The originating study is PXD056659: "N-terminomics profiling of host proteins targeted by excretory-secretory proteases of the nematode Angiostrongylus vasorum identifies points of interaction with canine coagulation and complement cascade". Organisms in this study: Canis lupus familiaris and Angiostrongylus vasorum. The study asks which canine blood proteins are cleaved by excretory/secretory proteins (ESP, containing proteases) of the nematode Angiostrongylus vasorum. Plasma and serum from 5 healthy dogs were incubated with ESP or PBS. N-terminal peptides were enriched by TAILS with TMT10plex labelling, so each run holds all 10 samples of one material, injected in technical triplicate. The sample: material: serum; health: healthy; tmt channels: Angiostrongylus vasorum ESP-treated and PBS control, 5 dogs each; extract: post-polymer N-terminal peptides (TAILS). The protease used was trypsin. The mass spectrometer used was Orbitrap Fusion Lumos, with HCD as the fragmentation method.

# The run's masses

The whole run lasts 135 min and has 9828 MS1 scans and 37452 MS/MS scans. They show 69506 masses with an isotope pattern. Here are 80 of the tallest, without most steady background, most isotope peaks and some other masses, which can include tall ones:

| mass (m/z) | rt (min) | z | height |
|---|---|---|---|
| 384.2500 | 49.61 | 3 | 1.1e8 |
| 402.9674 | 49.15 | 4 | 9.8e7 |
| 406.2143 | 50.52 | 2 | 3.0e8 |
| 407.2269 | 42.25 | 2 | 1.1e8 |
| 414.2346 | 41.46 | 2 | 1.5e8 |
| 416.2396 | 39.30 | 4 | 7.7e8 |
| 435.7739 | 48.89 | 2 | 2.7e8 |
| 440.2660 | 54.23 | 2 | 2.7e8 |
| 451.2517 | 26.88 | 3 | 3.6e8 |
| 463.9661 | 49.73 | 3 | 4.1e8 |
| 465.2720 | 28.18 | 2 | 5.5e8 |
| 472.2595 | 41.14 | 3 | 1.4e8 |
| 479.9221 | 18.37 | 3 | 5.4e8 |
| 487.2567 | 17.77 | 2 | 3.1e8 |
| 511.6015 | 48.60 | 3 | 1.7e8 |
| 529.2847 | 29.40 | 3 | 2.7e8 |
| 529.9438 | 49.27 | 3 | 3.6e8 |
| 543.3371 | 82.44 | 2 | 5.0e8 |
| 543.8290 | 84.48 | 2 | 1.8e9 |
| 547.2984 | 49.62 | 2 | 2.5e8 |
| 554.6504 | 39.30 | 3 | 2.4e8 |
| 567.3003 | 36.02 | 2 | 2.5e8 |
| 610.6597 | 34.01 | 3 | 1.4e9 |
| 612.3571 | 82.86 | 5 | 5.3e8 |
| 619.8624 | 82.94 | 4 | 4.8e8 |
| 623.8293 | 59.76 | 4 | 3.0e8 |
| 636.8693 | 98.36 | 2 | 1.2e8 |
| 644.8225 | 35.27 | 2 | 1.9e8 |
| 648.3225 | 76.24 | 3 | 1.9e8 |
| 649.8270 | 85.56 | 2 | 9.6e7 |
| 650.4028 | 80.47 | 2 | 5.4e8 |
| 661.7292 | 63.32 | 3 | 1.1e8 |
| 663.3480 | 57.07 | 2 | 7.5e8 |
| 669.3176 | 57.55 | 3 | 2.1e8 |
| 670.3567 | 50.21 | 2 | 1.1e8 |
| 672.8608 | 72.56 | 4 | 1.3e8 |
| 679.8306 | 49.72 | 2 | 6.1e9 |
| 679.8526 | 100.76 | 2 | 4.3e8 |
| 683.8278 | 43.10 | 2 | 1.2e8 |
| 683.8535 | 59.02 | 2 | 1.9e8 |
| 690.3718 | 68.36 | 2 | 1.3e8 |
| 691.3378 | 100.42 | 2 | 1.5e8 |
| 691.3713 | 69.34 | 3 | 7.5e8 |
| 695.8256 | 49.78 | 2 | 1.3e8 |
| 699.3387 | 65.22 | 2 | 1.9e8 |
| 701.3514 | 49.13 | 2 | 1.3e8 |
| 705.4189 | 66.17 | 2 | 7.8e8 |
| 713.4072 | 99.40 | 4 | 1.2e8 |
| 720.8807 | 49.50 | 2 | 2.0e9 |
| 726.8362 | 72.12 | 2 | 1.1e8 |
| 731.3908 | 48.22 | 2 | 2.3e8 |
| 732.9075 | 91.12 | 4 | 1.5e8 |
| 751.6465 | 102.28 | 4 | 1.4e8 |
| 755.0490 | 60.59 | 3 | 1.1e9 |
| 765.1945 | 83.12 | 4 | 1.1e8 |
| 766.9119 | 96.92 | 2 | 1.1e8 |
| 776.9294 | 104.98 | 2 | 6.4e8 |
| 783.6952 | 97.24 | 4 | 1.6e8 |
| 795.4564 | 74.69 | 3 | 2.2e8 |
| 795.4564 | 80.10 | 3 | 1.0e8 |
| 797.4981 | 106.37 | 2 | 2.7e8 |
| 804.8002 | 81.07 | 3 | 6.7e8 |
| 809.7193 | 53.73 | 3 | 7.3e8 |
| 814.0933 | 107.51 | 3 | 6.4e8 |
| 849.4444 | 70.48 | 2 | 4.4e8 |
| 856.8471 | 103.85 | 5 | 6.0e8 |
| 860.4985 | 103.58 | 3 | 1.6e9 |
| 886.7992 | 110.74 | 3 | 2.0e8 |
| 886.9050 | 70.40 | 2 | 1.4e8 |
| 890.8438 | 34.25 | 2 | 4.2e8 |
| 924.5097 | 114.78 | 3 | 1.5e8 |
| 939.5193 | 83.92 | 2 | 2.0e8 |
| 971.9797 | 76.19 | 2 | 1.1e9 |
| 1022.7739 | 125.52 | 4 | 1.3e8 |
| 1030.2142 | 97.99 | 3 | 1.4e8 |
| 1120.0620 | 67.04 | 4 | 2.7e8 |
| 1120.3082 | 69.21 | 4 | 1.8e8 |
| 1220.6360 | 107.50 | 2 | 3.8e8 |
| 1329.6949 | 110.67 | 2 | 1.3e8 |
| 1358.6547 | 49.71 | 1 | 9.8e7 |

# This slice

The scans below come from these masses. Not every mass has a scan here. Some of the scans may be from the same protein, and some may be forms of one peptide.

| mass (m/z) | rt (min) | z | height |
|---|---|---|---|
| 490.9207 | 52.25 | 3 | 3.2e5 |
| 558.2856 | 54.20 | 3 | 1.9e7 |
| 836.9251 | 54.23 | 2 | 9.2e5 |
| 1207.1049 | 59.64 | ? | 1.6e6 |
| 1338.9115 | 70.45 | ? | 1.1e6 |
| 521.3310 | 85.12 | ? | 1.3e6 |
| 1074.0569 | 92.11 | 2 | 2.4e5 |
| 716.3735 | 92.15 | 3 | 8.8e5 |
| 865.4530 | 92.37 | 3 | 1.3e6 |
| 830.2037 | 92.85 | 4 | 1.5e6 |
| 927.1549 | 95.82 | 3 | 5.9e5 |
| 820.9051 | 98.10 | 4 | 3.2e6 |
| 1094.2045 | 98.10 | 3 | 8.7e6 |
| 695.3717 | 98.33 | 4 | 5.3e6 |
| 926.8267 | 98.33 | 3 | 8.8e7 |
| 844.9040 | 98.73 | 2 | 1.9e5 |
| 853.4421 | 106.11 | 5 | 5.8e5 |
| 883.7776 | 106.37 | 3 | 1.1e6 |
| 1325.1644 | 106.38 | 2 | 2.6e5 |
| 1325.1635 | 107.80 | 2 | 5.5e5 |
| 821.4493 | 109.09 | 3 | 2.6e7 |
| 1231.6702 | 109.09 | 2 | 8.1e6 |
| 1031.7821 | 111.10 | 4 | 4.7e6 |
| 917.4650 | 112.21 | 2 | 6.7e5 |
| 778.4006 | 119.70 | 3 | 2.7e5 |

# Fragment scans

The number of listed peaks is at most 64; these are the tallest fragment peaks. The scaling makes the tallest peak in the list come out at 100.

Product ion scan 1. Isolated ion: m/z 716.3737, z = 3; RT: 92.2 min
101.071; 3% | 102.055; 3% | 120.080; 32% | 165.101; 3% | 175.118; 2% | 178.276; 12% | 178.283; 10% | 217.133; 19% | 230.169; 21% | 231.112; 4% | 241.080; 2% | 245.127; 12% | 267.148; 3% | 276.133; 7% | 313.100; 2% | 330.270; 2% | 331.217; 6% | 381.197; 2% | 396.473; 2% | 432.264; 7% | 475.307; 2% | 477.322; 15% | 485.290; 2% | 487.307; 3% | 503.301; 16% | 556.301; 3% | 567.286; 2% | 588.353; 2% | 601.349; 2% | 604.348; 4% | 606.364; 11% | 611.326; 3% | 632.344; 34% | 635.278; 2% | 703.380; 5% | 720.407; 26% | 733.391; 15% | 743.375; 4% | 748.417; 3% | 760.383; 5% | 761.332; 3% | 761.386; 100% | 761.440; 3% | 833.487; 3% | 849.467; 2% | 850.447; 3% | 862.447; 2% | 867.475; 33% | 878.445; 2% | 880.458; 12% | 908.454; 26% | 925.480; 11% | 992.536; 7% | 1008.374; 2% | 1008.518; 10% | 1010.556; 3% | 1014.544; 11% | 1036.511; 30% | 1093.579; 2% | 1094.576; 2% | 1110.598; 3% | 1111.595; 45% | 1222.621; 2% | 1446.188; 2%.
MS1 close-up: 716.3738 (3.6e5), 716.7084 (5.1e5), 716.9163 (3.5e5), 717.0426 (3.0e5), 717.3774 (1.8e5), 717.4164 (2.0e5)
Peak labels:
- 477.322: y2
- 606.364: y3
- 720.407: y4
- 867.475: y5
- 1014.544: y6
- 1111.595: y7
- 556.301: y7^2
- 331.217: b1
- 432.264: b2
- 503.301: b3
- 632.344: b4
- 761.386: b5
- 908.454: b6
- 1036.511: b7
- 102.055: y1-H2O
- 588.353: y3-H2O
- 703.380: y4-NH3
- 849.467: y5-H2O
- 850.447: y5-NH3
- 1093.579: y7-H2O
- 1094.576: y7-NH3
- 1222.621: y8-NH3
- 611.326: y8-H2O^2
- 485.290: b3-H2O
- 743.375: b5-H2O
- 475.307: a3
- 604.348: a4
- 733.391: a5
- 880.458: a6
- 1008.518: a7
- 217.133: internal-PF-CO
- 245.127: internal-PF
- 276.133: internal-FQ
- 487.307: internal-EK[TMT6plex]
- 601.349: internal-NEK[TMT6plex]
- 635.278: internal-PFFNE
- 748.417: internal-FNEK[TMT6plex]
- 992.536: internal-PFFNEK[TMT6plex]
- 101.071: imm Q
- 120.080: imm F
- 230.169: cleaved tag
Candidates, best first: {"[TMT6plex]-TTAEEFQPFFNEK[TMT6plex]T": "99%"}
From: Prothrombin (F2, A0A8C0PX10, Canis lupus)

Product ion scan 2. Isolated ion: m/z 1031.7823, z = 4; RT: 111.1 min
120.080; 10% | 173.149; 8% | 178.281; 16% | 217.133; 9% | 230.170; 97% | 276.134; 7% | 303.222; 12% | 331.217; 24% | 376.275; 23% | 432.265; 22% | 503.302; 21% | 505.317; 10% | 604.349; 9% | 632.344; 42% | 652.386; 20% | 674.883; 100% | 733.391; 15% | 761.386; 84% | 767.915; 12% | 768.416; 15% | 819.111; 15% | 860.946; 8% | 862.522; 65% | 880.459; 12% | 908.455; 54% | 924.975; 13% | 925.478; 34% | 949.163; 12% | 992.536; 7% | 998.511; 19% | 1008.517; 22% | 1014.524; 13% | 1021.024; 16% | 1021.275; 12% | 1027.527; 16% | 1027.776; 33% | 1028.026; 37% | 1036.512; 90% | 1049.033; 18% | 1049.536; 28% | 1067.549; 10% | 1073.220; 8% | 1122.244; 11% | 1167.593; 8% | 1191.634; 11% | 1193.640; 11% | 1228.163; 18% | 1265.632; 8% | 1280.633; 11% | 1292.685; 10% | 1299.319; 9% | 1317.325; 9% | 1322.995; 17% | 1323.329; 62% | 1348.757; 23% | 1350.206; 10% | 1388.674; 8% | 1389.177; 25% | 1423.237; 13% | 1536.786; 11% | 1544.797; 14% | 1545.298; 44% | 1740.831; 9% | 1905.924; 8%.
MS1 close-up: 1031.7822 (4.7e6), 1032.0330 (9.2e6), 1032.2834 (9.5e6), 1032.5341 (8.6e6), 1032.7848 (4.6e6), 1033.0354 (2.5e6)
Against scan 1, this peptide measures about 1977.00 Da heavier. Recurring here: scan 1's b1, b2, b3, b4, b5, b6 and b7. Moved by the same mass, divided by the ion's charge: scan 1's y7^2 to 1544.797 (y23^2 here).
Peak labels:
- 376.275: y1
- 505.317: y2
- 652.386: y3
- 862.522: y5
- 1348.757: y9
- 674.883: y9^2
- 767.915: y11^2
- 860.946: y13^2
- 924.975: y15^2
- 998.511: y16^2
- 1049.033: y17^2
- 1544.797: y23^2
- 331.217: b1
- 432.265: b2
- 503.302: b3
- 632.344: b4
- 761.386: b5
- 908.455: b6
- 1036.512: b7
- 1280.633: b9
- 1014.524: b13^2
- 1388.674: b21^2
- 303.222: a1
- 604.349: a4
- 733.391: a5
- 880.459: a6
- 1008.517: a7
- 1027.527: precursor-NH3^4
- 276.134: internal-FQ
- 992.536: internal-PFFNEK[TMT6plex]
- 120.080: imm F
- 230.170: cleaved tag
- 768.416: y11^2 iso1
- 1027.776: precursor-NH3^4 iso1
- 1028.026: precursor-NH3^4 iso2
- 1049.536: y17^2 iso1
- 1389.177: b21^2 iso1
- 1545.298: y23^2 iso1
Candidates, best first: {"[TMT6plex]-TTAEEFQPFFNEK[TMT6plex]TFGAGEADC[Carbamidomethyl]GLRPLFEK[TMT6plex]": "99%"}
From: Prothrombin (F2, A0A8C0PX10, Canis lupus)

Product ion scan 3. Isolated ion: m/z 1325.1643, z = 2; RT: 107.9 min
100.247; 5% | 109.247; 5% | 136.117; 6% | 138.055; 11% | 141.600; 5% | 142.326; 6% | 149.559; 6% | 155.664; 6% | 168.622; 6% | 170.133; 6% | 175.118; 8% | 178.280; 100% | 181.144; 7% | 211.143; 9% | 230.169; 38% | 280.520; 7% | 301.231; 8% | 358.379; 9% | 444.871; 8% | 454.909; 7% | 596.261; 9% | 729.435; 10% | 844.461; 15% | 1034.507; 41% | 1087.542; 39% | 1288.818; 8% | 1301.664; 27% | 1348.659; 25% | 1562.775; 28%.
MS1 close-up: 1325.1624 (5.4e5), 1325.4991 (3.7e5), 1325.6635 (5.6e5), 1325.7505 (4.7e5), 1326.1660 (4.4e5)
Peak labels:
- 175.118: y1
- 596.261: y4
- 1034.507: y8
- 1301.664: y11
- 1562.775: y13
- 729.435: b4
- 844.461: b5
- 1087.542: b7
- 1348.659: b9
- 211.143: internal-PL
- 230.169: cleaved tag
Candidates, best first: {"[TMT6plex]-ALSK[Succinyl]DQDFNPAVPLVENFC[Carbamidomethyl]R": "40%"}
From: Prothrombin (F2, A0A8C0PX10, Canis lupus), if the peptide is right

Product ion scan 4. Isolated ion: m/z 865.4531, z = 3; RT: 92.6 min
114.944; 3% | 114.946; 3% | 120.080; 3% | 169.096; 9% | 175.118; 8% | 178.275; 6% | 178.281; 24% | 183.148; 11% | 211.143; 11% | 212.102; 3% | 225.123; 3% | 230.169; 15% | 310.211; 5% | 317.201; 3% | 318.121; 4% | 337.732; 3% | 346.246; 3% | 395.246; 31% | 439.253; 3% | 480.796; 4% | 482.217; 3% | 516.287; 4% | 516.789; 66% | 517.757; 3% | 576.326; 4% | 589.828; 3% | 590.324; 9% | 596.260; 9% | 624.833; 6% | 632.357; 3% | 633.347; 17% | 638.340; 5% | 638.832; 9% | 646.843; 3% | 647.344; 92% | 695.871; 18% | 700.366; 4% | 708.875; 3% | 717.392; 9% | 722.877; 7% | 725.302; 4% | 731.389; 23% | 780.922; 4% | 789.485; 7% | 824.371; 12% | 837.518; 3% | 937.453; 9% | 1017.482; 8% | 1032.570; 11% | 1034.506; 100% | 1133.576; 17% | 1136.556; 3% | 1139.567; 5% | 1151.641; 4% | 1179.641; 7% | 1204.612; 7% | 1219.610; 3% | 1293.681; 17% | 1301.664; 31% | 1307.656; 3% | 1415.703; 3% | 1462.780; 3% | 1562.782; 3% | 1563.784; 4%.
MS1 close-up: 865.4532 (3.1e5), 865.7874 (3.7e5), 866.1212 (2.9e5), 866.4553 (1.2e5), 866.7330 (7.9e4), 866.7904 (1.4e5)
Peak labels:
- 175.118: y1
- 482.217: y3
- 596.260: y4
- 725.302: y5
- 824.371: y6
- 937.453: y7
- 1034.506: y8
- 517.757: y8^2
- 1133.576: y9
- 1204.612: y10
- 1301.664: y11
- 1415.703: y12
- 1562.782: y13
- 1139.567: y17^2
- 317.201: b1
- 337.732: b2^2
- 789.485: b3
- 395.246: b3^2
- 1032.570: b5
- 516.789: b5^2
- 1179.641: b6
- 590.324: b6^2
- 1293.681: b7
- 647.344: b7^2
- 695.871: b8^2
- 731.389: b9^2
- 780.922: b10^2
- 318.121: y2-NH3
- 1017.482: y8-NH3
- 638.340: b7-H2O^2
- 638.832: b7-NH3^2
- 722.877: b9-NH3^2
- 1151.641: a6
- 169.096: internal-PA
- 183.148: internal-PL-CO
- 211.143: internal-PL
- 212.102: internal-NP
- 310.211: internal-VPL
- 439.253: internal-PLVE
- 700.366: internal-PLVENF
- 120.080: imm F
- 230.169: cleaved tag
- 1563.784: y13 iso1
Candidates, best first: {"[TMT6plex]-SK[TMT6plex]DQDFNPAVPLVENFC[Carbamidomethyl]R": "99%"}
From: Prothrombin (F2, A0A8C0PX10, Canis lupus)

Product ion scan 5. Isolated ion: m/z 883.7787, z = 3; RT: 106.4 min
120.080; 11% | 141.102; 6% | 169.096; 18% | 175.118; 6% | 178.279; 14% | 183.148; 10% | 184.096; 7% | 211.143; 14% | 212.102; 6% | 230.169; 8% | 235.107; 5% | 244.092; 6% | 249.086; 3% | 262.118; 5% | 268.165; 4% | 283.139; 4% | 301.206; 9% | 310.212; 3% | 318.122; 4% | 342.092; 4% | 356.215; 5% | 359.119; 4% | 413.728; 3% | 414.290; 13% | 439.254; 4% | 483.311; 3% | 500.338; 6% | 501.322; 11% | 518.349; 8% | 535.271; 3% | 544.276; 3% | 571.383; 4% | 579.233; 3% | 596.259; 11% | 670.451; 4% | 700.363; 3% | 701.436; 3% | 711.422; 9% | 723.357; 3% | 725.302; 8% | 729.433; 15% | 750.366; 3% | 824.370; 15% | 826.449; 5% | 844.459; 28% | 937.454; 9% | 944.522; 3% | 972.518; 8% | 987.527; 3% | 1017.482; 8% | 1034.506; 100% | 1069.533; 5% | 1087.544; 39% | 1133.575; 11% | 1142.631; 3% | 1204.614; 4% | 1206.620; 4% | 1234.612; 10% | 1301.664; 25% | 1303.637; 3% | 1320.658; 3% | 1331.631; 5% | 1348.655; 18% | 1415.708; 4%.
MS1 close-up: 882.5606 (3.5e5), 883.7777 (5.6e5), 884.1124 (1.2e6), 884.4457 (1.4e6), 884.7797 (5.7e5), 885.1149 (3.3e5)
Compared with scan 4, the neutral mass is about 54.98 Da heavier. Shared peaks include that scan's y5, y6, y7, y8, y9, y10, y11 and y12. Moved by the same mass, divided by the ion's charge: that scan's b3 to 844.459 (b5 here), b5 to 1087.544 (b7 here), b5^2 to 544.276 (b7^2 here), b6 to 1234.612 (b8 here), b7 to 1348.655 (b9 here).
Peak labels:
- 175.118: y1
- 596.259: y4
- 725.302: y5
- 824.370: y6
- 937.454: y7
- 1034.506: y8
- 1133.575: y9
- 1204.614: y10
- 1301.664: y11
- 1415.708: y12
- 301.206: b1
- 414.290: b2
- 501.322: b3
- 729.433: b4
- 844.459: b5
- 972.518: b6
- 1087.544: b7
- 544.276: b7^2
- 1234.612: b8
- 1348.655: b9
- 723.357: b10^2
- 318.122: y2-NH3
- 579.233: y4-NH3
- 1017.482: y8-NH3
- 483.311: b3-H2O
- 711.422: b4-H2O
- 356.215: b4-H2O^2
- 826.449: b5-H2O
- 413.728: b5-H2O^2
- 1069.533: b7-H2O
- 535.271: b7-H2O^2
- 1331.631: b9-NH3
- 750.366: b11-NH3^2
- 701.436: a4
- 944.522: a6
- 1206.620: a8
- 1320.658: a9
- 141.102: internal-PA-CO
- 169.096: internal-PA
- 183.148: internal-PL-CO
- 211.143: internal-PL
- 212.102: internal-NP
- 244.092: internal-DQ
- 262.118: internal-FN
- 268.165: internal-PAV
- 283.139: internal-NPA
- 310.212: internal-VPL
- 359.119: internal-DQD
- 439.254: internal-PLVE
- 700.363: internal-PLVENF
- 120.080: imm F
- 230.169: cleaved tag
Candidates, best first: {"[TMT6plex]-ALSK[Succinyl]DQDFNPAVPLVENFC[Carbamidomethyl]R": "90%"}
From: Prothrombin (F2, A0A8C0PX10, Canis lupus)

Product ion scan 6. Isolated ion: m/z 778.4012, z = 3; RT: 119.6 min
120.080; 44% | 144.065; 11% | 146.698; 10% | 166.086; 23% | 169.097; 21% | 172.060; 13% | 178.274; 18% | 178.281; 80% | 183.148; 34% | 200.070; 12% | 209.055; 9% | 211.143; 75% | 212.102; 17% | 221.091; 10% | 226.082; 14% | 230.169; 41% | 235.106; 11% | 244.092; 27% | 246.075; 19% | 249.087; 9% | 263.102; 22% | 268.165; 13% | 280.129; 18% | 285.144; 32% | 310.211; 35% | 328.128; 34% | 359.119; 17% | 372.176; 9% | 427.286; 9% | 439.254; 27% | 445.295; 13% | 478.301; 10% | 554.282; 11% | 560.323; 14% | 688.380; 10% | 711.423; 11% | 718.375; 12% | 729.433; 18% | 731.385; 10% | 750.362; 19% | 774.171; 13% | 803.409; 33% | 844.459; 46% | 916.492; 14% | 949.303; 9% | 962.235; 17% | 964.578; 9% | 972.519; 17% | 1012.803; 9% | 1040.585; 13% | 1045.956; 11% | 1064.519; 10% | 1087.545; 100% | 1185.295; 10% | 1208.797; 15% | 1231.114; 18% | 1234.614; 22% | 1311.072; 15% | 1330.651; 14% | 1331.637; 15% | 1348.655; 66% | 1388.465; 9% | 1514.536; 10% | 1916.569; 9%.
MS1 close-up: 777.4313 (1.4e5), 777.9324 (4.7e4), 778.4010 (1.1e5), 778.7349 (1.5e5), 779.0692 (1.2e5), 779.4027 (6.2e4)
Against scan 5, the neutral mass is about 316.13 Da lighter. Shared peaks include that scan's b4, b5, b6, b7, b8 and b9. Shifted by that mass: scan 5's y4 to 280.129 (y2 here), y8 to 718.375 (y6 here).
Peak labels:
- 166.086: y1
- 280.129: y2
- 718.375: y6
- 729.433: b4
- 844.459: b5
- 972.519: b6
- 1087.545: b7
- 1234.614: b8
- 1348.655: b9
- 263.102: y2-NH3
- 711.423: b4-H2O
- 1330.651: b9-H2O
- 1331.637: b9-NH3
- 750.362: b11-NH3^2
- 268.165: internal-PAV
- 310.211: internal-VPL
- 359.119: internal-DQD
- 439.254: internal-PLVE
- 478.301: internal-PAVPL
- 120.080: imm F
- 230.169: cleaved tag
Candidates, best first: {"[TMT6plex]-ALSK[Succinyl]DQDFNPAVPLVENF": "90%"}
From: Prothrombin (F2, A0A8C0PX10, Canis lupus)

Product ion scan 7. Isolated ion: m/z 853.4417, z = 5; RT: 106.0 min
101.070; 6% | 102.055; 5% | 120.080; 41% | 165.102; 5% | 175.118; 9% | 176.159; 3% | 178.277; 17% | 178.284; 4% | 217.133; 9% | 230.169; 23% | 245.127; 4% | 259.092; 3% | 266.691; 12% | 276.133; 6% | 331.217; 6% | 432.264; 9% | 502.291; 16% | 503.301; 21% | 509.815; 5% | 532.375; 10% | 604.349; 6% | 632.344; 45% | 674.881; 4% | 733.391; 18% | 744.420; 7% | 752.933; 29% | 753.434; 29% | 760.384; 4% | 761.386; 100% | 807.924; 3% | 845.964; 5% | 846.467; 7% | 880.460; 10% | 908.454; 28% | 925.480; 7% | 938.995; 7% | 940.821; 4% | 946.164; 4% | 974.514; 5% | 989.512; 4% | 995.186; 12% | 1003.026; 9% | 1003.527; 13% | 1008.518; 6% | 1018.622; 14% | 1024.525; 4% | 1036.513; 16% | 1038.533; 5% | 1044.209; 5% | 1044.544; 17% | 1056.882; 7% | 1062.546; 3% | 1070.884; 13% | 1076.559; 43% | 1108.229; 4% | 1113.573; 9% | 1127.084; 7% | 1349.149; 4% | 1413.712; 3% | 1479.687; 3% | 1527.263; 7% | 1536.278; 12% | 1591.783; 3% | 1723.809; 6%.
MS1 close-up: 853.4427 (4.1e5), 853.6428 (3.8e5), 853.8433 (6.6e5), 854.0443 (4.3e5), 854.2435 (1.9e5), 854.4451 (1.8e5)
Compared with scan 2, this peptide measures about 139.07 Da heavier. Recurring here: that scan's b1, b2, b3, b4, b5, b6 and b7.
Peak labels:
- 175.118: y1
- 532.375: y2
- 266.691: y2^2
- 1018.622: y6
- 509.815: y6^2
- 752.933: y10^2
- 502.291: y10^3
- 845.964: y12^2
- 938.995: y14^2
- 974.514: y15^2
- 1003.026: y16^2
- 1076.559: y17^2
- 1127.084: y18^2
- 946.164: y21^3
- 995.186: y22^3
- 1044.209: y23^3
- 331.217: b1
- 432.264: b2
- 503.301: b3
- 632.344: b4
- 761.386: b5
- 908.454: b6
- 1036.513: b7
- 744.420: y10-NH3^2
- 1479.687: b23-H2O^2
- 604.349: a4
- 733.391: a5
- 880.460: a6
- 1008.518: a7
- 217.133: internal-PF-CO
- 245.127: internal-PF
- 259.092: internal-EE
- 276.133: internal-FQ
- 101.070: imm Q
- 102.055: imm E
- 120.080: imm F
- 230.169: cleaved tag
- 753.434: y10^2 iso1
- 846.467: y12^2 iso1
- 1003.527: y16^2 iso1
- 1044.544: y23^3 iso1
Candidates, best first: {"[TMT6plex]-TTAEEFQPFFN[Ammonia-loss]EK[TMT6plex]TFGAGEADC[Carbamidomethyl]GLRPLFEK[TMT6plex]R": "65%"}
From: Prothrombin (F2, A0A8C0PX10, Canis lupus), if the peptide is right

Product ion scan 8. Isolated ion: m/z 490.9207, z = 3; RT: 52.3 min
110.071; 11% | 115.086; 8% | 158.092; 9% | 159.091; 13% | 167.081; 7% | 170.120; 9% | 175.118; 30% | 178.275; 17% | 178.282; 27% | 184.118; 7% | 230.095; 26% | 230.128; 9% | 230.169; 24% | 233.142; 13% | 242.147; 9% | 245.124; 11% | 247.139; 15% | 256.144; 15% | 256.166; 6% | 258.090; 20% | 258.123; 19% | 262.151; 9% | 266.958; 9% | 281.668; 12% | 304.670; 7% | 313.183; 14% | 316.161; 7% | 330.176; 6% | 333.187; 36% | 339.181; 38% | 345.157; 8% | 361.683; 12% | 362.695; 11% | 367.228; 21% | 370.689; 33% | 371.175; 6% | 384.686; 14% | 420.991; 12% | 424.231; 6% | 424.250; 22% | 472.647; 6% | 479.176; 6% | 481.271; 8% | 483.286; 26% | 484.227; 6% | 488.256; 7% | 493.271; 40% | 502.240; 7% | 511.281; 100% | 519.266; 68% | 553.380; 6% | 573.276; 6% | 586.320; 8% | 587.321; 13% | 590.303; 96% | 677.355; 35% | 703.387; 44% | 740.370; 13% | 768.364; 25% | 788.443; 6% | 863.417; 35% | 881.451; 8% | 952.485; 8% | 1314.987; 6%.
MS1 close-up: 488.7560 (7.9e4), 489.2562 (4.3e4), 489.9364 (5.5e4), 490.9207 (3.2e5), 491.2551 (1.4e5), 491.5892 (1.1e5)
Peak labels:
- 175.118: y1
- 262.151: y2
- 333.187: y3
- 519.266: y4
- 590.303: y5
- 703.387: y6
- 863.417: y7
- 367.228: b1
- 184.118: b1^2
- 424.250: b2
- 511.281: b3
- 256.144: b3^2
- 304.670: b4^2
- 768.364: b5
- 384.686: b5^2
- 881.451: b6
- 952.485: b7
- 158.092: y1-NH3
- 245.124: y2-NH3
- 316.161: y3-NH3
- 502.240: y4-NH3
- 573.276: y5-NH3
- 493.271: b3-H2O
- 247.139: b3-H2O^2
- 483.286: a3
- 740.370: a5
- 230.095: internal-PC[Carbamidomethyl]-CO
- 230.128: internal-AW-CO
- 258.090: internal-PC[Carbamidomethyl]
- 258.123: internal-AW
- 345.157: internal-C[Carbamidomethyl]LA
- 371.175: internal-PC[Carbamidomethyl]L
- 110.071: imm H
- 159.091: imm W
- 230.169: cleaved tag
Candidates, best first: {"[TMT6plex]-HGSPC[Carbamidomethyl]LAWASR": "99%"}
From: Prothrombin (F2, A0A8C0PX10, Canis lupus)

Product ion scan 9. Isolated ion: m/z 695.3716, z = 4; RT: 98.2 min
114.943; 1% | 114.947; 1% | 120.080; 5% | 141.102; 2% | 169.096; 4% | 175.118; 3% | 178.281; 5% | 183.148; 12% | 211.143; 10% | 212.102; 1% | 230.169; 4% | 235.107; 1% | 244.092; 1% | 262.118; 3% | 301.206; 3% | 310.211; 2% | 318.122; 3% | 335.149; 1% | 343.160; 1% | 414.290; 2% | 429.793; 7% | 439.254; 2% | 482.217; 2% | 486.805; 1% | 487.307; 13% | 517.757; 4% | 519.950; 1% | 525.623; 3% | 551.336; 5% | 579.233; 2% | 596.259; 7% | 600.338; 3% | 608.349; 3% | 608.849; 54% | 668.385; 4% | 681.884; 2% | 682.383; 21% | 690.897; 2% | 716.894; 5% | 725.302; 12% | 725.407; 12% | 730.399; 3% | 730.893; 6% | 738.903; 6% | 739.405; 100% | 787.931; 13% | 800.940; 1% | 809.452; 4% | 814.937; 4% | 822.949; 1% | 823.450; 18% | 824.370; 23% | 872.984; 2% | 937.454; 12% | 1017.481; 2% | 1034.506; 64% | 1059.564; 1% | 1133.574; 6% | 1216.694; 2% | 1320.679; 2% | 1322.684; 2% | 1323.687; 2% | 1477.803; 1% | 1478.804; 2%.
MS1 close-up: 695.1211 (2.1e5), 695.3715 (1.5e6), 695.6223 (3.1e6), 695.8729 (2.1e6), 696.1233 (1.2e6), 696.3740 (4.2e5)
Compared with scan 5, the neutral mass is about 129.14 Da heavier. Recurring here: that scan's b2, y1, y4, y5, y6, y7, y8 and y9. Moved by the same mass, divided by the ion's charge: that scan's b7 to 1216.694, b7^2 to 608.849, b9 to 1477.803, b10^2 to 787.931.
Peak labels:
- 175.118: y1
- 335.149: y2
- 482.217: y3
- 596.259: y4
- 725.302: y5
- 824.370: y6
- 937.454: y7
- 1034.506: y8
- 517.757: y8^2
- 1133.574: y9
- 301.206: b1
- 414.290: b2
- 429.793: b4^2
- 487.307: b5^2
- 551.336: b6^2
- 1216.694: b7
- 608.849: b7^2
- 682.383: b8^2
- 1477.803: b9
- 739.405: b9^2
- 787.931: b10^2
- 823.450: b11^2
- 872.984: b12^2
- 318.122: y2-NH3
- 579.233: y4-NH3
- 1017.481: y8-NH3
- 600.338: b7-NH3^2
- 730.399: b9-H2O^2
- 730.893: b9-NH3^2
- 814.937: b11-NH3^2
- 141.102: internal-PA-CO
- 169.096: internal-PA
- 183.148: internal-PL-CO
- 211.143: internal-PL
- 212.102: internal-NP
- 244.092: internal-DQ
- 262.118: internal-FN
- 310.211: internal-VPL
- 343.160: internal-VEN
- 439.254: internal-PLVE
- 120.080: imm F
- 230.169: cleaved tag
- 1478.804: b9 iso1
Candidates, best first: {"[TMT6plex]-ALSK[TMT6plex]DQDFNPAVPLVENFC[Carbamidomethyl]R": "99%"}
From: Prothrombin (F2, A0A8C0PX10, Canis lupus)

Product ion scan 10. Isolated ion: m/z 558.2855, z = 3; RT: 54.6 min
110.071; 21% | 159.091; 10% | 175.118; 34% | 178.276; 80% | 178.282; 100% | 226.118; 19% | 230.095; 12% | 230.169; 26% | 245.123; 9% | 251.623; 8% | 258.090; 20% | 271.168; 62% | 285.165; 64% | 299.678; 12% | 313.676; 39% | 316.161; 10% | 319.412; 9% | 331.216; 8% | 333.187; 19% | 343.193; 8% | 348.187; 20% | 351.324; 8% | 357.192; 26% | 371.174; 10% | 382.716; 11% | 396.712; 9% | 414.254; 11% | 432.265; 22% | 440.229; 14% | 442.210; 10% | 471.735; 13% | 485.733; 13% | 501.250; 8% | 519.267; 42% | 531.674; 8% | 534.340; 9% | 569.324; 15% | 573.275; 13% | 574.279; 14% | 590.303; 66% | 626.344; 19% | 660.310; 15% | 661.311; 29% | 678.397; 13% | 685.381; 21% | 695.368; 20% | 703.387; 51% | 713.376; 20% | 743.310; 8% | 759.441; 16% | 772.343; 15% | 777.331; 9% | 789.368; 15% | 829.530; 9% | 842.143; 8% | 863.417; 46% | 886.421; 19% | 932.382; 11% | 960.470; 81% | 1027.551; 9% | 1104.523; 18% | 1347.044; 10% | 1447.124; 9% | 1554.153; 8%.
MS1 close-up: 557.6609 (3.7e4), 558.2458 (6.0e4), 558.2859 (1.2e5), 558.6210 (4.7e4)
Against scan 8, the neutral mass is about 202.09 Da heavier. Recurring here: that scan's y1, y3, y4, y5, y6 and y7. Shifted by that mass, divided by the ion's charge: scan 8's b1 to 569.324 (b3 here), b1^2 to 285.165 (b3^2 here), b2 to 626.344 (b4 here), b3 to 713.376 (b5 here), b3^2 to 357.192 (b5^2 here).
Peak labels:
- 175.118: y1
- 333.187: y3
- 519.267: y4
- 590.303: y5
- 703.387: y6
- 863.417: y7
- 960.470: y8
- 1104.523: y10
- 331.216: b1
- 432.265: b2
- 569.324: b3
- 285.165: b3^2
- 626.344: b4
- 313.676: b4^2
- 713.376: b5
- 357.192: b5^2
- 485.733: b7^2
- 245.123: y2-NH3
- 316.161: y3-NH3
- 501.250: y4-H2O
- 251.623: y4-NH3^2
- 573.275: y5-NH3
- 685.381: y6-H2O
- 343.193: y6-H2O^2
- 471.735: y8-H2O^2
- 414.254: b2-H2O
- 695.368: b5-H2O
- 348.187: b5-H2O^2
- 396.712: b6-H2O^2
- 230.095: internal-PC[Carbamidomethyl]-CO
- 258.090: internal-PC[Carbamidomethyl]
- 371.174: internal-PC[Carbamidomethyl]L
- 442.210: internal-PC[Carbamidomethyl]LA
- 110.071: imm H
- 159.091: imm W
- 230.169: cleaved tag
Candidates, best first: {"[TMT6plex]-TTHGSPC[Carbamidomethyl]LAWASR": "99%"}
From: Prothrombin (F2, A0A8C0PX10, Canis lupus)

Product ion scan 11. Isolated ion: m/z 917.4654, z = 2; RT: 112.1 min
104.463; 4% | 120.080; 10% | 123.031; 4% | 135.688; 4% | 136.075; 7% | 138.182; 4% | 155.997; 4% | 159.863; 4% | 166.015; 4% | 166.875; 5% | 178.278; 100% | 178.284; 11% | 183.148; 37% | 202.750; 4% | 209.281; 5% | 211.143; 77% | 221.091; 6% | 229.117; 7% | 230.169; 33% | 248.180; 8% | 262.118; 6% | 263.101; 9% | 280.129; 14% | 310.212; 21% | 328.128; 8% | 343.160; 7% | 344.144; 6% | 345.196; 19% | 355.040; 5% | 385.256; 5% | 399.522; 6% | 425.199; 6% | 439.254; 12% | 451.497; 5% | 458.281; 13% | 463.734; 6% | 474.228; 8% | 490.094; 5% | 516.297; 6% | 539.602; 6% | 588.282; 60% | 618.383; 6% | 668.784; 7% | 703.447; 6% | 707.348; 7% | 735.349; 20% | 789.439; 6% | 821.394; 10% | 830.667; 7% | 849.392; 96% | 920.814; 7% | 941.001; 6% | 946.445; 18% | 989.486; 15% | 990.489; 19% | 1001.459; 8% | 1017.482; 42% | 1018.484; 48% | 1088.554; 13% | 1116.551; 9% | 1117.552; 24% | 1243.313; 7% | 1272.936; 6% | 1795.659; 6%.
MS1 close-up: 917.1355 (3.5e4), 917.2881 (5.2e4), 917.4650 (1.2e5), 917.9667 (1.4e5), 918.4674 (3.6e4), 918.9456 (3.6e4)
Against scan 6, this peptide measures about 499.27 Da lighter. Shared peaks include scan 6's y2. Moved by the same mass: scan 6's b5 to 345.196 (b1 here), b7 to 588.282 (b3 here), b8 to 735.349 (b4 here), b9 to 849.392 (b5 here).
Peak labels:
- 280.129: y2
- 345.196: b1
- 588.282: b3
- 735.349: b4
- 849.392: b5
- 946.445: b6
- 1017.482: b7
- 1116.551: b8
- 262.118: y2-H2O
- 263.101: y2-NH3
- 821.394: a5
- 989.486: a7
- 1088.554: a8
- 310.212: internal-VPL
- 343.160: internal-VEN
- 439.254: internal-PLVE
- 120.080: imm F
- 230.169: cleaved tag
- 1018.484: b7 iso1
Candidates, best first: {"[TMT6plex]-DQDFNPAVPLVENF": "99%"}
From: Prothrombin (F2, A0A8C0PX10, Canis lupus)

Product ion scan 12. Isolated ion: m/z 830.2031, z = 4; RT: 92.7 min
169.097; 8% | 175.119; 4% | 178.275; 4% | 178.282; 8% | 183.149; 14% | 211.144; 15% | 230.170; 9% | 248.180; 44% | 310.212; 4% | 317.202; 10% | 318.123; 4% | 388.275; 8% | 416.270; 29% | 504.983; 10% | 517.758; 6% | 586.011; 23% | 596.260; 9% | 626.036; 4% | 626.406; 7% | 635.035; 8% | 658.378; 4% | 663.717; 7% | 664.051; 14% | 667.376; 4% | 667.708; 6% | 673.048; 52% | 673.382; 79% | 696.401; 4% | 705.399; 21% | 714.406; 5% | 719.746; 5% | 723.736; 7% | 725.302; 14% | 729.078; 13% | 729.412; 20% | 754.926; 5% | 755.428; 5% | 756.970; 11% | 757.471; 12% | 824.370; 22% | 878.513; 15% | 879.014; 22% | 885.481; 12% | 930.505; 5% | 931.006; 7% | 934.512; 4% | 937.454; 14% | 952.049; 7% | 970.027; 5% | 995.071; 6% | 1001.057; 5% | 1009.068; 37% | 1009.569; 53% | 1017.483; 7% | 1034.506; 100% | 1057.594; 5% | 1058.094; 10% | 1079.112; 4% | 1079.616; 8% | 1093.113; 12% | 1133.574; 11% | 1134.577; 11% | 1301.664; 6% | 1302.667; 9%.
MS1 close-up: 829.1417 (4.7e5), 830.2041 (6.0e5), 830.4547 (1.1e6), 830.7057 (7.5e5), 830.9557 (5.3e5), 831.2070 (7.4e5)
Against scan 9, the neutral mass is about 539.33 Da heavier. Shared peaks include scan 9's y1, y4, y5, y6, y7, y8, y8^2 and y9. Moved by the same mass, divided by the ion's charge: scan 9's b5^2 to 756.970 (b8^2 here), b7^2 to 878.513 (b10^2 here), b8^2 to 952.049 (b11^2 here), b9^2 to 1009.068 (b12^2 here), b10^2 to 1057.594 (b13^2 here).
Peak labels:
- 175.119: y1
- 596.260: y4
- 725.302: y5
- 824.370: y6
- 937.454: y7
- 1034.506: y8
- 517.758: y8^2
- 1133.574: y9
- 1301.664: y11
- 756.970: b8^2
- 504.983: b8^3
- 878.513: b10^2
- 586.011: b10^3
- 952.049: b11^2
- 635.035: b11^3
- 1009.068: b12^2
- 673.048: b12^3
- 1057.594: b13^2
- 705.399: b13^3
- 1093.113: b14^2
- 729.078: b14^3
- 318.123: y2-NH3
- 1017.483: y8-NH3
- 169.097: internal-PA
- 183.149: internal-PL-CO
- 211.144: internal-PL
- 310.212: internal-VPL
- 230.170: cleaved tag
- 673.382: b12^3 iso1
- 729.412: b14^3 iso1
- 757.471: b8^2 iso1
- 879.014: b10^2 iso1
- 1009.569: b12^2 iso1
- 1058.094: b13^2 iso1
- 1134.577: y9 iso1
- 1302.667: y11 iso1
Candidates, best first: {"[TMT6plex]-Q[Ammonia-loss]AK[TMT6plex]ALSK[TMT6plex]DQDFNPAVPLVENFC[Carbamidomethyl]R": "60%", "[TMT6plex]-QAK[TMT6plex]ALSK[TMT6plex]DQ[Ammonia-loss]DFNPAVPLVENFC[Carbamidomethyl]R": "5%"}
The doubt is over which residue is modified.
From: Prothrombin (F2, A0A8C0PX10, Canis lupus), if the peptide is right

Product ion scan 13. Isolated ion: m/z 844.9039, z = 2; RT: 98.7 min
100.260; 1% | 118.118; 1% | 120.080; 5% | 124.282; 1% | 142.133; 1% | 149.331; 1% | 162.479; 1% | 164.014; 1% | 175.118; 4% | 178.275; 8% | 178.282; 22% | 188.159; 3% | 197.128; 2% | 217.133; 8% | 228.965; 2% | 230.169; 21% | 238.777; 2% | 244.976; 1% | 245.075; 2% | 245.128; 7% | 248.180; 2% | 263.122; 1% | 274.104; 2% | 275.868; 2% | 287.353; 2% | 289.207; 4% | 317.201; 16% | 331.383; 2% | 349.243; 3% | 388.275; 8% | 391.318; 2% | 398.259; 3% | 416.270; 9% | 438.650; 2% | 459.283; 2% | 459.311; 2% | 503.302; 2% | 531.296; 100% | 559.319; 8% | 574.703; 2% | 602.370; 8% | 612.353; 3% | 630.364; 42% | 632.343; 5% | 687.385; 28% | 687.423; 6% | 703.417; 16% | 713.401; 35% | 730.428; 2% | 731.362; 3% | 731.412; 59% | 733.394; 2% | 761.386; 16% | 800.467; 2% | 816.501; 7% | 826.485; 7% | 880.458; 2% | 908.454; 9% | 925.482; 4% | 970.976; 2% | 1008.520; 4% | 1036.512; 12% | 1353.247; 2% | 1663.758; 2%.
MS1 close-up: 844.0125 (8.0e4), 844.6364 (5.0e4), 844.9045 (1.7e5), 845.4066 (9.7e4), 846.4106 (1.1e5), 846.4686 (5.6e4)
Compared with scan 1, this peptide measures about 458.31 Da lighter. The peaks in common include that scan's b3, b4, b5, b6 and b7.
Peak labels:
- 503.302: b3
- 632.343: b4
- 761.386: b5
- 908.454: b6
- 1036.512: b7
- 245.075: y2-NH3
- 733.394: a5
- 880.458: a6
- 1008.520: a7
- 120.080: imm F
- 230.169: cleaved tag
Candidates, best first: {"[TMT6plex]-TTAEEFQPFFNE": "70%"}
From: Prothrombin (F2, A0A8C0PX10, Canis lupus), if the peptide is right

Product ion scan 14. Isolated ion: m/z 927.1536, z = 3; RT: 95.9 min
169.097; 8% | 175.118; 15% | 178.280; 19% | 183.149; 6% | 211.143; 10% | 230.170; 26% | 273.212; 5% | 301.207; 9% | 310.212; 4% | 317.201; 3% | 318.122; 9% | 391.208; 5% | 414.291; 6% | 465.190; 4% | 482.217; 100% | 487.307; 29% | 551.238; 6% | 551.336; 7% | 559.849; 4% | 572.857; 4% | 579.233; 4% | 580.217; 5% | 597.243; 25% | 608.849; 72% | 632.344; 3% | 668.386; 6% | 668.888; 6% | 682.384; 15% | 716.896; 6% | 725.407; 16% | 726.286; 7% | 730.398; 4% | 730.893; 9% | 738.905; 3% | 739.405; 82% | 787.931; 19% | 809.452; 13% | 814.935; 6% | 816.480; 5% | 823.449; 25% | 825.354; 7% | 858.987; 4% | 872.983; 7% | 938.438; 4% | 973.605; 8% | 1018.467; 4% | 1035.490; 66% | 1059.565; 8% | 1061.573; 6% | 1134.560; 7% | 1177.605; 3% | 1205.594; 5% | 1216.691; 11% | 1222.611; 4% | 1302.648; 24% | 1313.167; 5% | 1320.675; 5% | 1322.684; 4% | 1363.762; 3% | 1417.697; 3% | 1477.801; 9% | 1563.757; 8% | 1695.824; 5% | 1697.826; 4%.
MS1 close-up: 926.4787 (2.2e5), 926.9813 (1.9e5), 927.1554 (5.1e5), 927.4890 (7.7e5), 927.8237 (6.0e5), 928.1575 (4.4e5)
Against scan 9, the neutral mass is about 0.98 Da heavier. Recurring here: scan 9's b8^2, b9, b9^2, b10^2, b11^2, b12^2, y1 and y3. Shifted by that mass: that scan's y4 to 597.243, y5 to 726.286, y6 to 825.354, y7 to 938.438, y8 to 1035.490.
Peak labels:
- 175.118: y1
- 482.217: y3
- 597.243: y4
- 726.286: y5
- 825.354: y6
- 938.438: y7
- 1035.490: y8
- 1134.560: y9
- 1205.594: y10
- 1302.648: y11
- 1563.757: y13
- 301.207: b1
- 414.291: b2
- 973.605: b5
- 487.307: b5^2
- 551.336: b6^2
- 1216.691: b7
- 608.849: b7^2
- 1363.762: b8
- 682.384: b8^2
- 1477.801: b9
- 739.405: b9^2
- 787.931: b10^2
- 823.449: b11^2
- 872.983: b12^2
- 318.122: y2-NH3
- 465.190: y3-NH3
- 579.233: y4-H2O
- 580.217: y4-NH3
- 1018.467: y8-NH3
- 730.398: b9-H2O^2
- 730.893: b9-NH3^2
- 814.935: b11-NH3^2
- 273.212: a1
- 169.097: internal-PA
- 183.149: internal-PL-CO
- 211.143: internal-PL
- 310.212: internal-VPL
- 230.170: cleaved tag
Candidates, best first: {"[TMT6plex]-ALSK[TMT6plex]DQDFNPAVPLVEN[Deamidated]FC[Carbamidomethyl]R": "99%"}
From: Prothrombin (F2, A0A8C0PX10, Canis lupus)

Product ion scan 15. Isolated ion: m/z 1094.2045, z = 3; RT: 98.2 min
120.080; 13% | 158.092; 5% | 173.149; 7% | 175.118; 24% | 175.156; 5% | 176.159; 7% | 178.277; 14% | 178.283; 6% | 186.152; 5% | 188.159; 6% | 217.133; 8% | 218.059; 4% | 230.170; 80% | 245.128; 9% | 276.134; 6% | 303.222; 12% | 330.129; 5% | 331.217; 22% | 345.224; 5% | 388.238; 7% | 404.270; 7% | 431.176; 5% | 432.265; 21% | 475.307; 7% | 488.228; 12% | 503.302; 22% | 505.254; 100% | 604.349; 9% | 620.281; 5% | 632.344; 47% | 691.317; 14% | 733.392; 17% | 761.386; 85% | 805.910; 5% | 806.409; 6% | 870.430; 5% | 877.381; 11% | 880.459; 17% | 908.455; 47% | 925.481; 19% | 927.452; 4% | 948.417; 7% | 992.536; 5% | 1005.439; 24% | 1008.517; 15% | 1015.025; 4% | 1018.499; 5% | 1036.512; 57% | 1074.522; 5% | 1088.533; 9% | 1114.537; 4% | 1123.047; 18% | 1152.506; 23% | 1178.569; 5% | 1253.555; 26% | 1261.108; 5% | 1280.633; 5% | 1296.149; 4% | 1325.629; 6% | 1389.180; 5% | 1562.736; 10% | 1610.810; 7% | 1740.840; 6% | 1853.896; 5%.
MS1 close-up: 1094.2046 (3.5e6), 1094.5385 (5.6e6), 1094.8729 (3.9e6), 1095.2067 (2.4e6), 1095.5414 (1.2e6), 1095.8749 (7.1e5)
Compared with scan 2, the neutral mass is about 843.51 Da lighter. Shared peaks include that scan's b1, b2, b3, b4, b5, b6, b7 and b9. Moved by the same mass, divided by the ion's charge: that scan's y9 to 505.254 (y4 here), y23^2 to 1123.047 (y18^2 here).
Peak labels:
- 175.118: y1
- 345.224: y3
- 505.254: y4
- 620.281: y5
- 691.317: y6
- 877.381: y8
- 948.417: y9
- 1005.439: y10
- 1152.506: y11
- 1253.555: y12
- 1610.810: y13
- 805.910: y13^2
- 870.430: y14^2
- 1853.896: y15
- 927.452: y15^2
- 1074.522: y17^2
- 1123.047: y18^2
- 331.217: b1
- 432.265: b2
- 503.302: b3
- 632.344: b4
- 761.386: b5
- 908.455: b6
- 1036.512: b7
- 1280.633: b9
- 158.092: y1-NH3
- 488.228: y4-NH3
- 1114.537: y18-NH3^2
- 1178.569: y19-NH3^2
- 1018.499: b7-H2O
- 303.222: a1
- 404.270: a2
- 475.307: a3
- 604.349: a4
- 733.392: a5
- 880.459: a6
- 1008.517: a7
- 1088.533: precursor-NH3^3
- 217.133: internal-PF-CO
- 218.059: internal-C[Carbamidomethyl]G
- 245.128: internal-PF
- 276.134: internal-FQ
- 330.129: internal-AEE
- 431.176: internal-TAEE
- 992.536: internal-PFFNEK[TMT6plex]
- 120.080: imm F
- 230.170: cleaved tag
- 806.409: y13^2 iso1
Candidates, best first: {"[TMT6plex]-TTAEEFQPFFNEK[TMT6plex]TFGAGEADC[Carbamidomethyl]GLR": "99%"}
From: Prothrombin (F2, A0A8C0PX10, Canis lupus)

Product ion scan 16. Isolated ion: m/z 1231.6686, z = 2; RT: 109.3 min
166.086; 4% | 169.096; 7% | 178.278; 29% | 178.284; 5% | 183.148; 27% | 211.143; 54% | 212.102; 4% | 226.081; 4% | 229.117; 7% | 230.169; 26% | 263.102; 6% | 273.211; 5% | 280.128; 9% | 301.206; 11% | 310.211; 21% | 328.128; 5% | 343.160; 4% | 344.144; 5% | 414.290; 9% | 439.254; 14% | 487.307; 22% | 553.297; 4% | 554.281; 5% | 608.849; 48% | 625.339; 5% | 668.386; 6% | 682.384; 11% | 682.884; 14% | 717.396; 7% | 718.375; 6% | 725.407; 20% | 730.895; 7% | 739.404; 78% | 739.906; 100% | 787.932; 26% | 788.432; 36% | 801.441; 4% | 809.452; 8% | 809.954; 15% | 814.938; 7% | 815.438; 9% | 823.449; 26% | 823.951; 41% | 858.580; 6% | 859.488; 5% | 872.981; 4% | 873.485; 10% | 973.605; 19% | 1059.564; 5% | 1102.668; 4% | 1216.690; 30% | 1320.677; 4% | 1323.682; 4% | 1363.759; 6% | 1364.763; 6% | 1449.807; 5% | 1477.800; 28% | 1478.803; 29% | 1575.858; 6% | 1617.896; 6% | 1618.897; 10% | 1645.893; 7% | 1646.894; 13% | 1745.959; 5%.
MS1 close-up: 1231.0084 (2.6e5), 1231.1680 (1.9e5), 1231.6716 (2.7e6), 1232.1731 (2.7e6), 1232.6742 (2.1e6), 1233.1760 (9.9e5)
Relative to scan 6, the neutral mass is about 129.14 Da heavier. The peaks in common include scan 6's y1, y2 and y6. Shifted by that mass: scan 6's b4 to 858.580, b5 to 973.605, b7 to 1216.690, b8 to 1363.759, b9 to 1477.800.
Peak labels:
- 166.086: y1
- 280.128: y2
- 718.375: y6
- 301.206: b1
- 414.290: b2
- 858.580: b4
- 973.605: b5
- 1216.690: b7
- 1363.759: b8
- 1477.800: b9
- 739.404: b9^2
- 787.932: b10^2
- 1645.893: b11
- 823.449: b11^2
- 872.981: b12^2
- 263.102: y2-NH3
- 730.895: b9-NH3^2
- 814.938: b11-NH3^2
- 273.211: a1
- 1449.807: a9
- 1617.896: a11
- 310.211: internal-VPL
- 343.160: internal-VEN
- 439.254: internal-PLVE
- 553.297: internal-PLVEN
- 230.169: cleaved tag
- 739.906: b9^2 iso1
- 788.432: b10^2 iso1
- 815.438: b11-NH3^2 iso1
- 823.951: b11^2 iso1
- 1364.763: b8 iso1
- 1478.803: b9 iso1
- 1618.897: a11 iso1
- 1646.894: b11 iso1
Candidates, best first: {"[TMT6plex]-ALSK[TMT6plex]DQDFNPAVPLVENF": "99%"}
From: Prothrombin (F2, A0A8C0PX10, Canis lupus)

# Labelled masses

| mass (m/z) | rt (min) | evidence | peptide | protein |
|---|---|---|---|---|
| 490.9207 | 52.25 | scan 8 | [TMT6plex]-HGSPC[Carbamidomethyl]LAWASR | Prothrombin (A0A8C0PX10) |
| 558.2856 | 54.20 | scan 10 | [TMT6plex]-TTHGSPC[Carbamidomethyl]LAWASR | Prothrombin (A0A8C0PX10) |
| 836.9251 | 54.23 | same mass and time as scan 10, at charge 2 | [TMT6plex]-TTHGSPC[Carbamidomethyl]LAWASR | Prothrombin (A0A8C0PX10) |
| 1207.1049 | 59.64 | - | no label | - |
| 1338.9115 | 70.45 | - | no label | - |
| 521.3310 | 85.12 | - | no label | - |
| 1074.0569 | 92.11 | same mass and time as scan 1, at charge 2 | [TMT6plex]-TTAEEFQPFFNEK[TMT6plex]T | Prothrombin (A0A8C0PX10) |
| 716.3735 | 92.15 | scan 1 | [TMT6plex]-TTAEEFQPFFNEK[TMT6plex]T | Prothrombin (A0A8C0PX10) |
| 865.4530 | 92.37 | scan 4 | [TMT6plex]-SK[TMT6plex]DQDFNPAVPLVENFC[Carbamidomethyl]R | Prothrombin (A0A8C0PX10) |
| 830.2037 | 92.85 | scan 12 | [TMT6plex]-Q[Ammonia-loss]AK[TMT6plex]ALSK[TMT6plex]DQDFNPAVPLVENFC[Carbamidomethyl]R (uncertain) | Prothrombin (A0A8C0PX10), if the peptide is right |
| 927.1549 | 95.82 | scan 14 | [TMT6plex]-ALSK[TMT6plex]DQDFNPAVPLVEN[Deamidated]FC[Carbamidomethyl]R | Prothrombin (A0A8C0PX10) |
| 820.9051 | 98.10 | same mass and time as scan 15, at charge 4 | [TMT6plex]-TTAEEFQPFFNEK[TMT6plex]TFGAGEADC[Carbamidomethyl]GLR | Prothrombin (A0A8C0PX10) |
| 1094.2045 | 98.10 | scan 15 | [TMT6plex]-TTAEEFQPFFNEK[TMT6plex]TFGAGEADC[Carbamidomethyl]GLR | Prothrombin (A0A8C0PX10) |
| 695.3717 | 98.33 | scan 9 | [TMT6plex]-ALSK[TMT6plex]DQDFNPAVPLVENFC[Carbamidomethyl]R | Prothrombin (A0A8C0PX10) |
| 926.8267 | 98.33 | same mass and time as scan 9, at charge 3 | [TMT6plex]-ALSK[TMT6plex]DQDFNPAVPLVENFC[Carbamidomethyl]R | Prothrombin (A0A8C0PX10) |
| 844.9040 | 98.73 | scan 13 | [TMT6plex]-TTAEEFQPFFNE (uncertain) | Prothrombin (A0A8C0PX10), if the peptide is right |
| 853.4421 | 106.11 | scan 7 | [TMT6plex]-TTAEEFQPFFN[Ammonia-loss]EK[TMT6plex]TFGAGEADC[Carbamidomethyl]GLRPLFEK[TMT6plex]R (uncertain) | Prothrombin (A0A8C0PX10), if the peptide is right |
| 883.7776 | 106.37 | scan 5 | [TMT6plex]-ALSK[Succinyl]DQDFNPAVPLVENFC[Carbamidomethyl]R | Prothrombin (A0A8C0PX10) |
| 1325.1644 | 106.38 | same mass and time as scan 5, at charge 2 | [TMT6plex]-ALSK[Succinyl]DQDFNPAVPLVENFC[Carbamidomethyl]R | Prothrombin (A0A8C0PX10) |
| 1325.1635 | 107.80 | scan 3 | [TMT6plex]-ALSK[Succinyl]DQDFNPAVPLVENFC[Carbamidomethyl]R (only a guess) | Prothrombin (A0A8C0PX10), if the peptide is right |
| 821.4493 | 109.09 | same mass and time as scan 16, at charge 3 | [TMT6plex]-ALSK[TMT6plex]DQDFNPAVPLVENF | Prothrombin (A0A8C0PX10) |
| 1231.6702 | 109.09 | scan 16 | [TMT6plex]-ALSK[TMT6plex]DQDFNPAVPLVENF | Prothrombin (A0A8C0PX10) |
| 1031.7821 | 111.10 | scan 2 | [TMT6plex]-TTAEEFQPFFNEK[TMT6plex]TFGAGEADC[Carbamidomethyl]GLRPLFEK[TMT6plex] | Prothrombin (A0A8C0PX10) |
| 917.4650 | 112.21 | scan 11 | [TMT6plex]-DQDFNPAVPLVENF | Prothrombin (A0A8C0PX10) |
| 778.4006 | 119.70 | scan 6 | [TMT6plex]-ALSK[Succinyl]DQDFNPAVPLVENF | Prothrombin (A0A8C0PX10) |

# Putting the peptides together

- Scans 1, 2, 4, 5, 6, 8, 9, 10, 11, 14, 15 and 16: 9 peptides of Prothrombin (F2, A0A8C0PX10, Canis lupus). These scans cover residues 228-240, 244-263 and 314-343 of its 621 residues. Scans 3, 7, 12 and 13 may belong here too.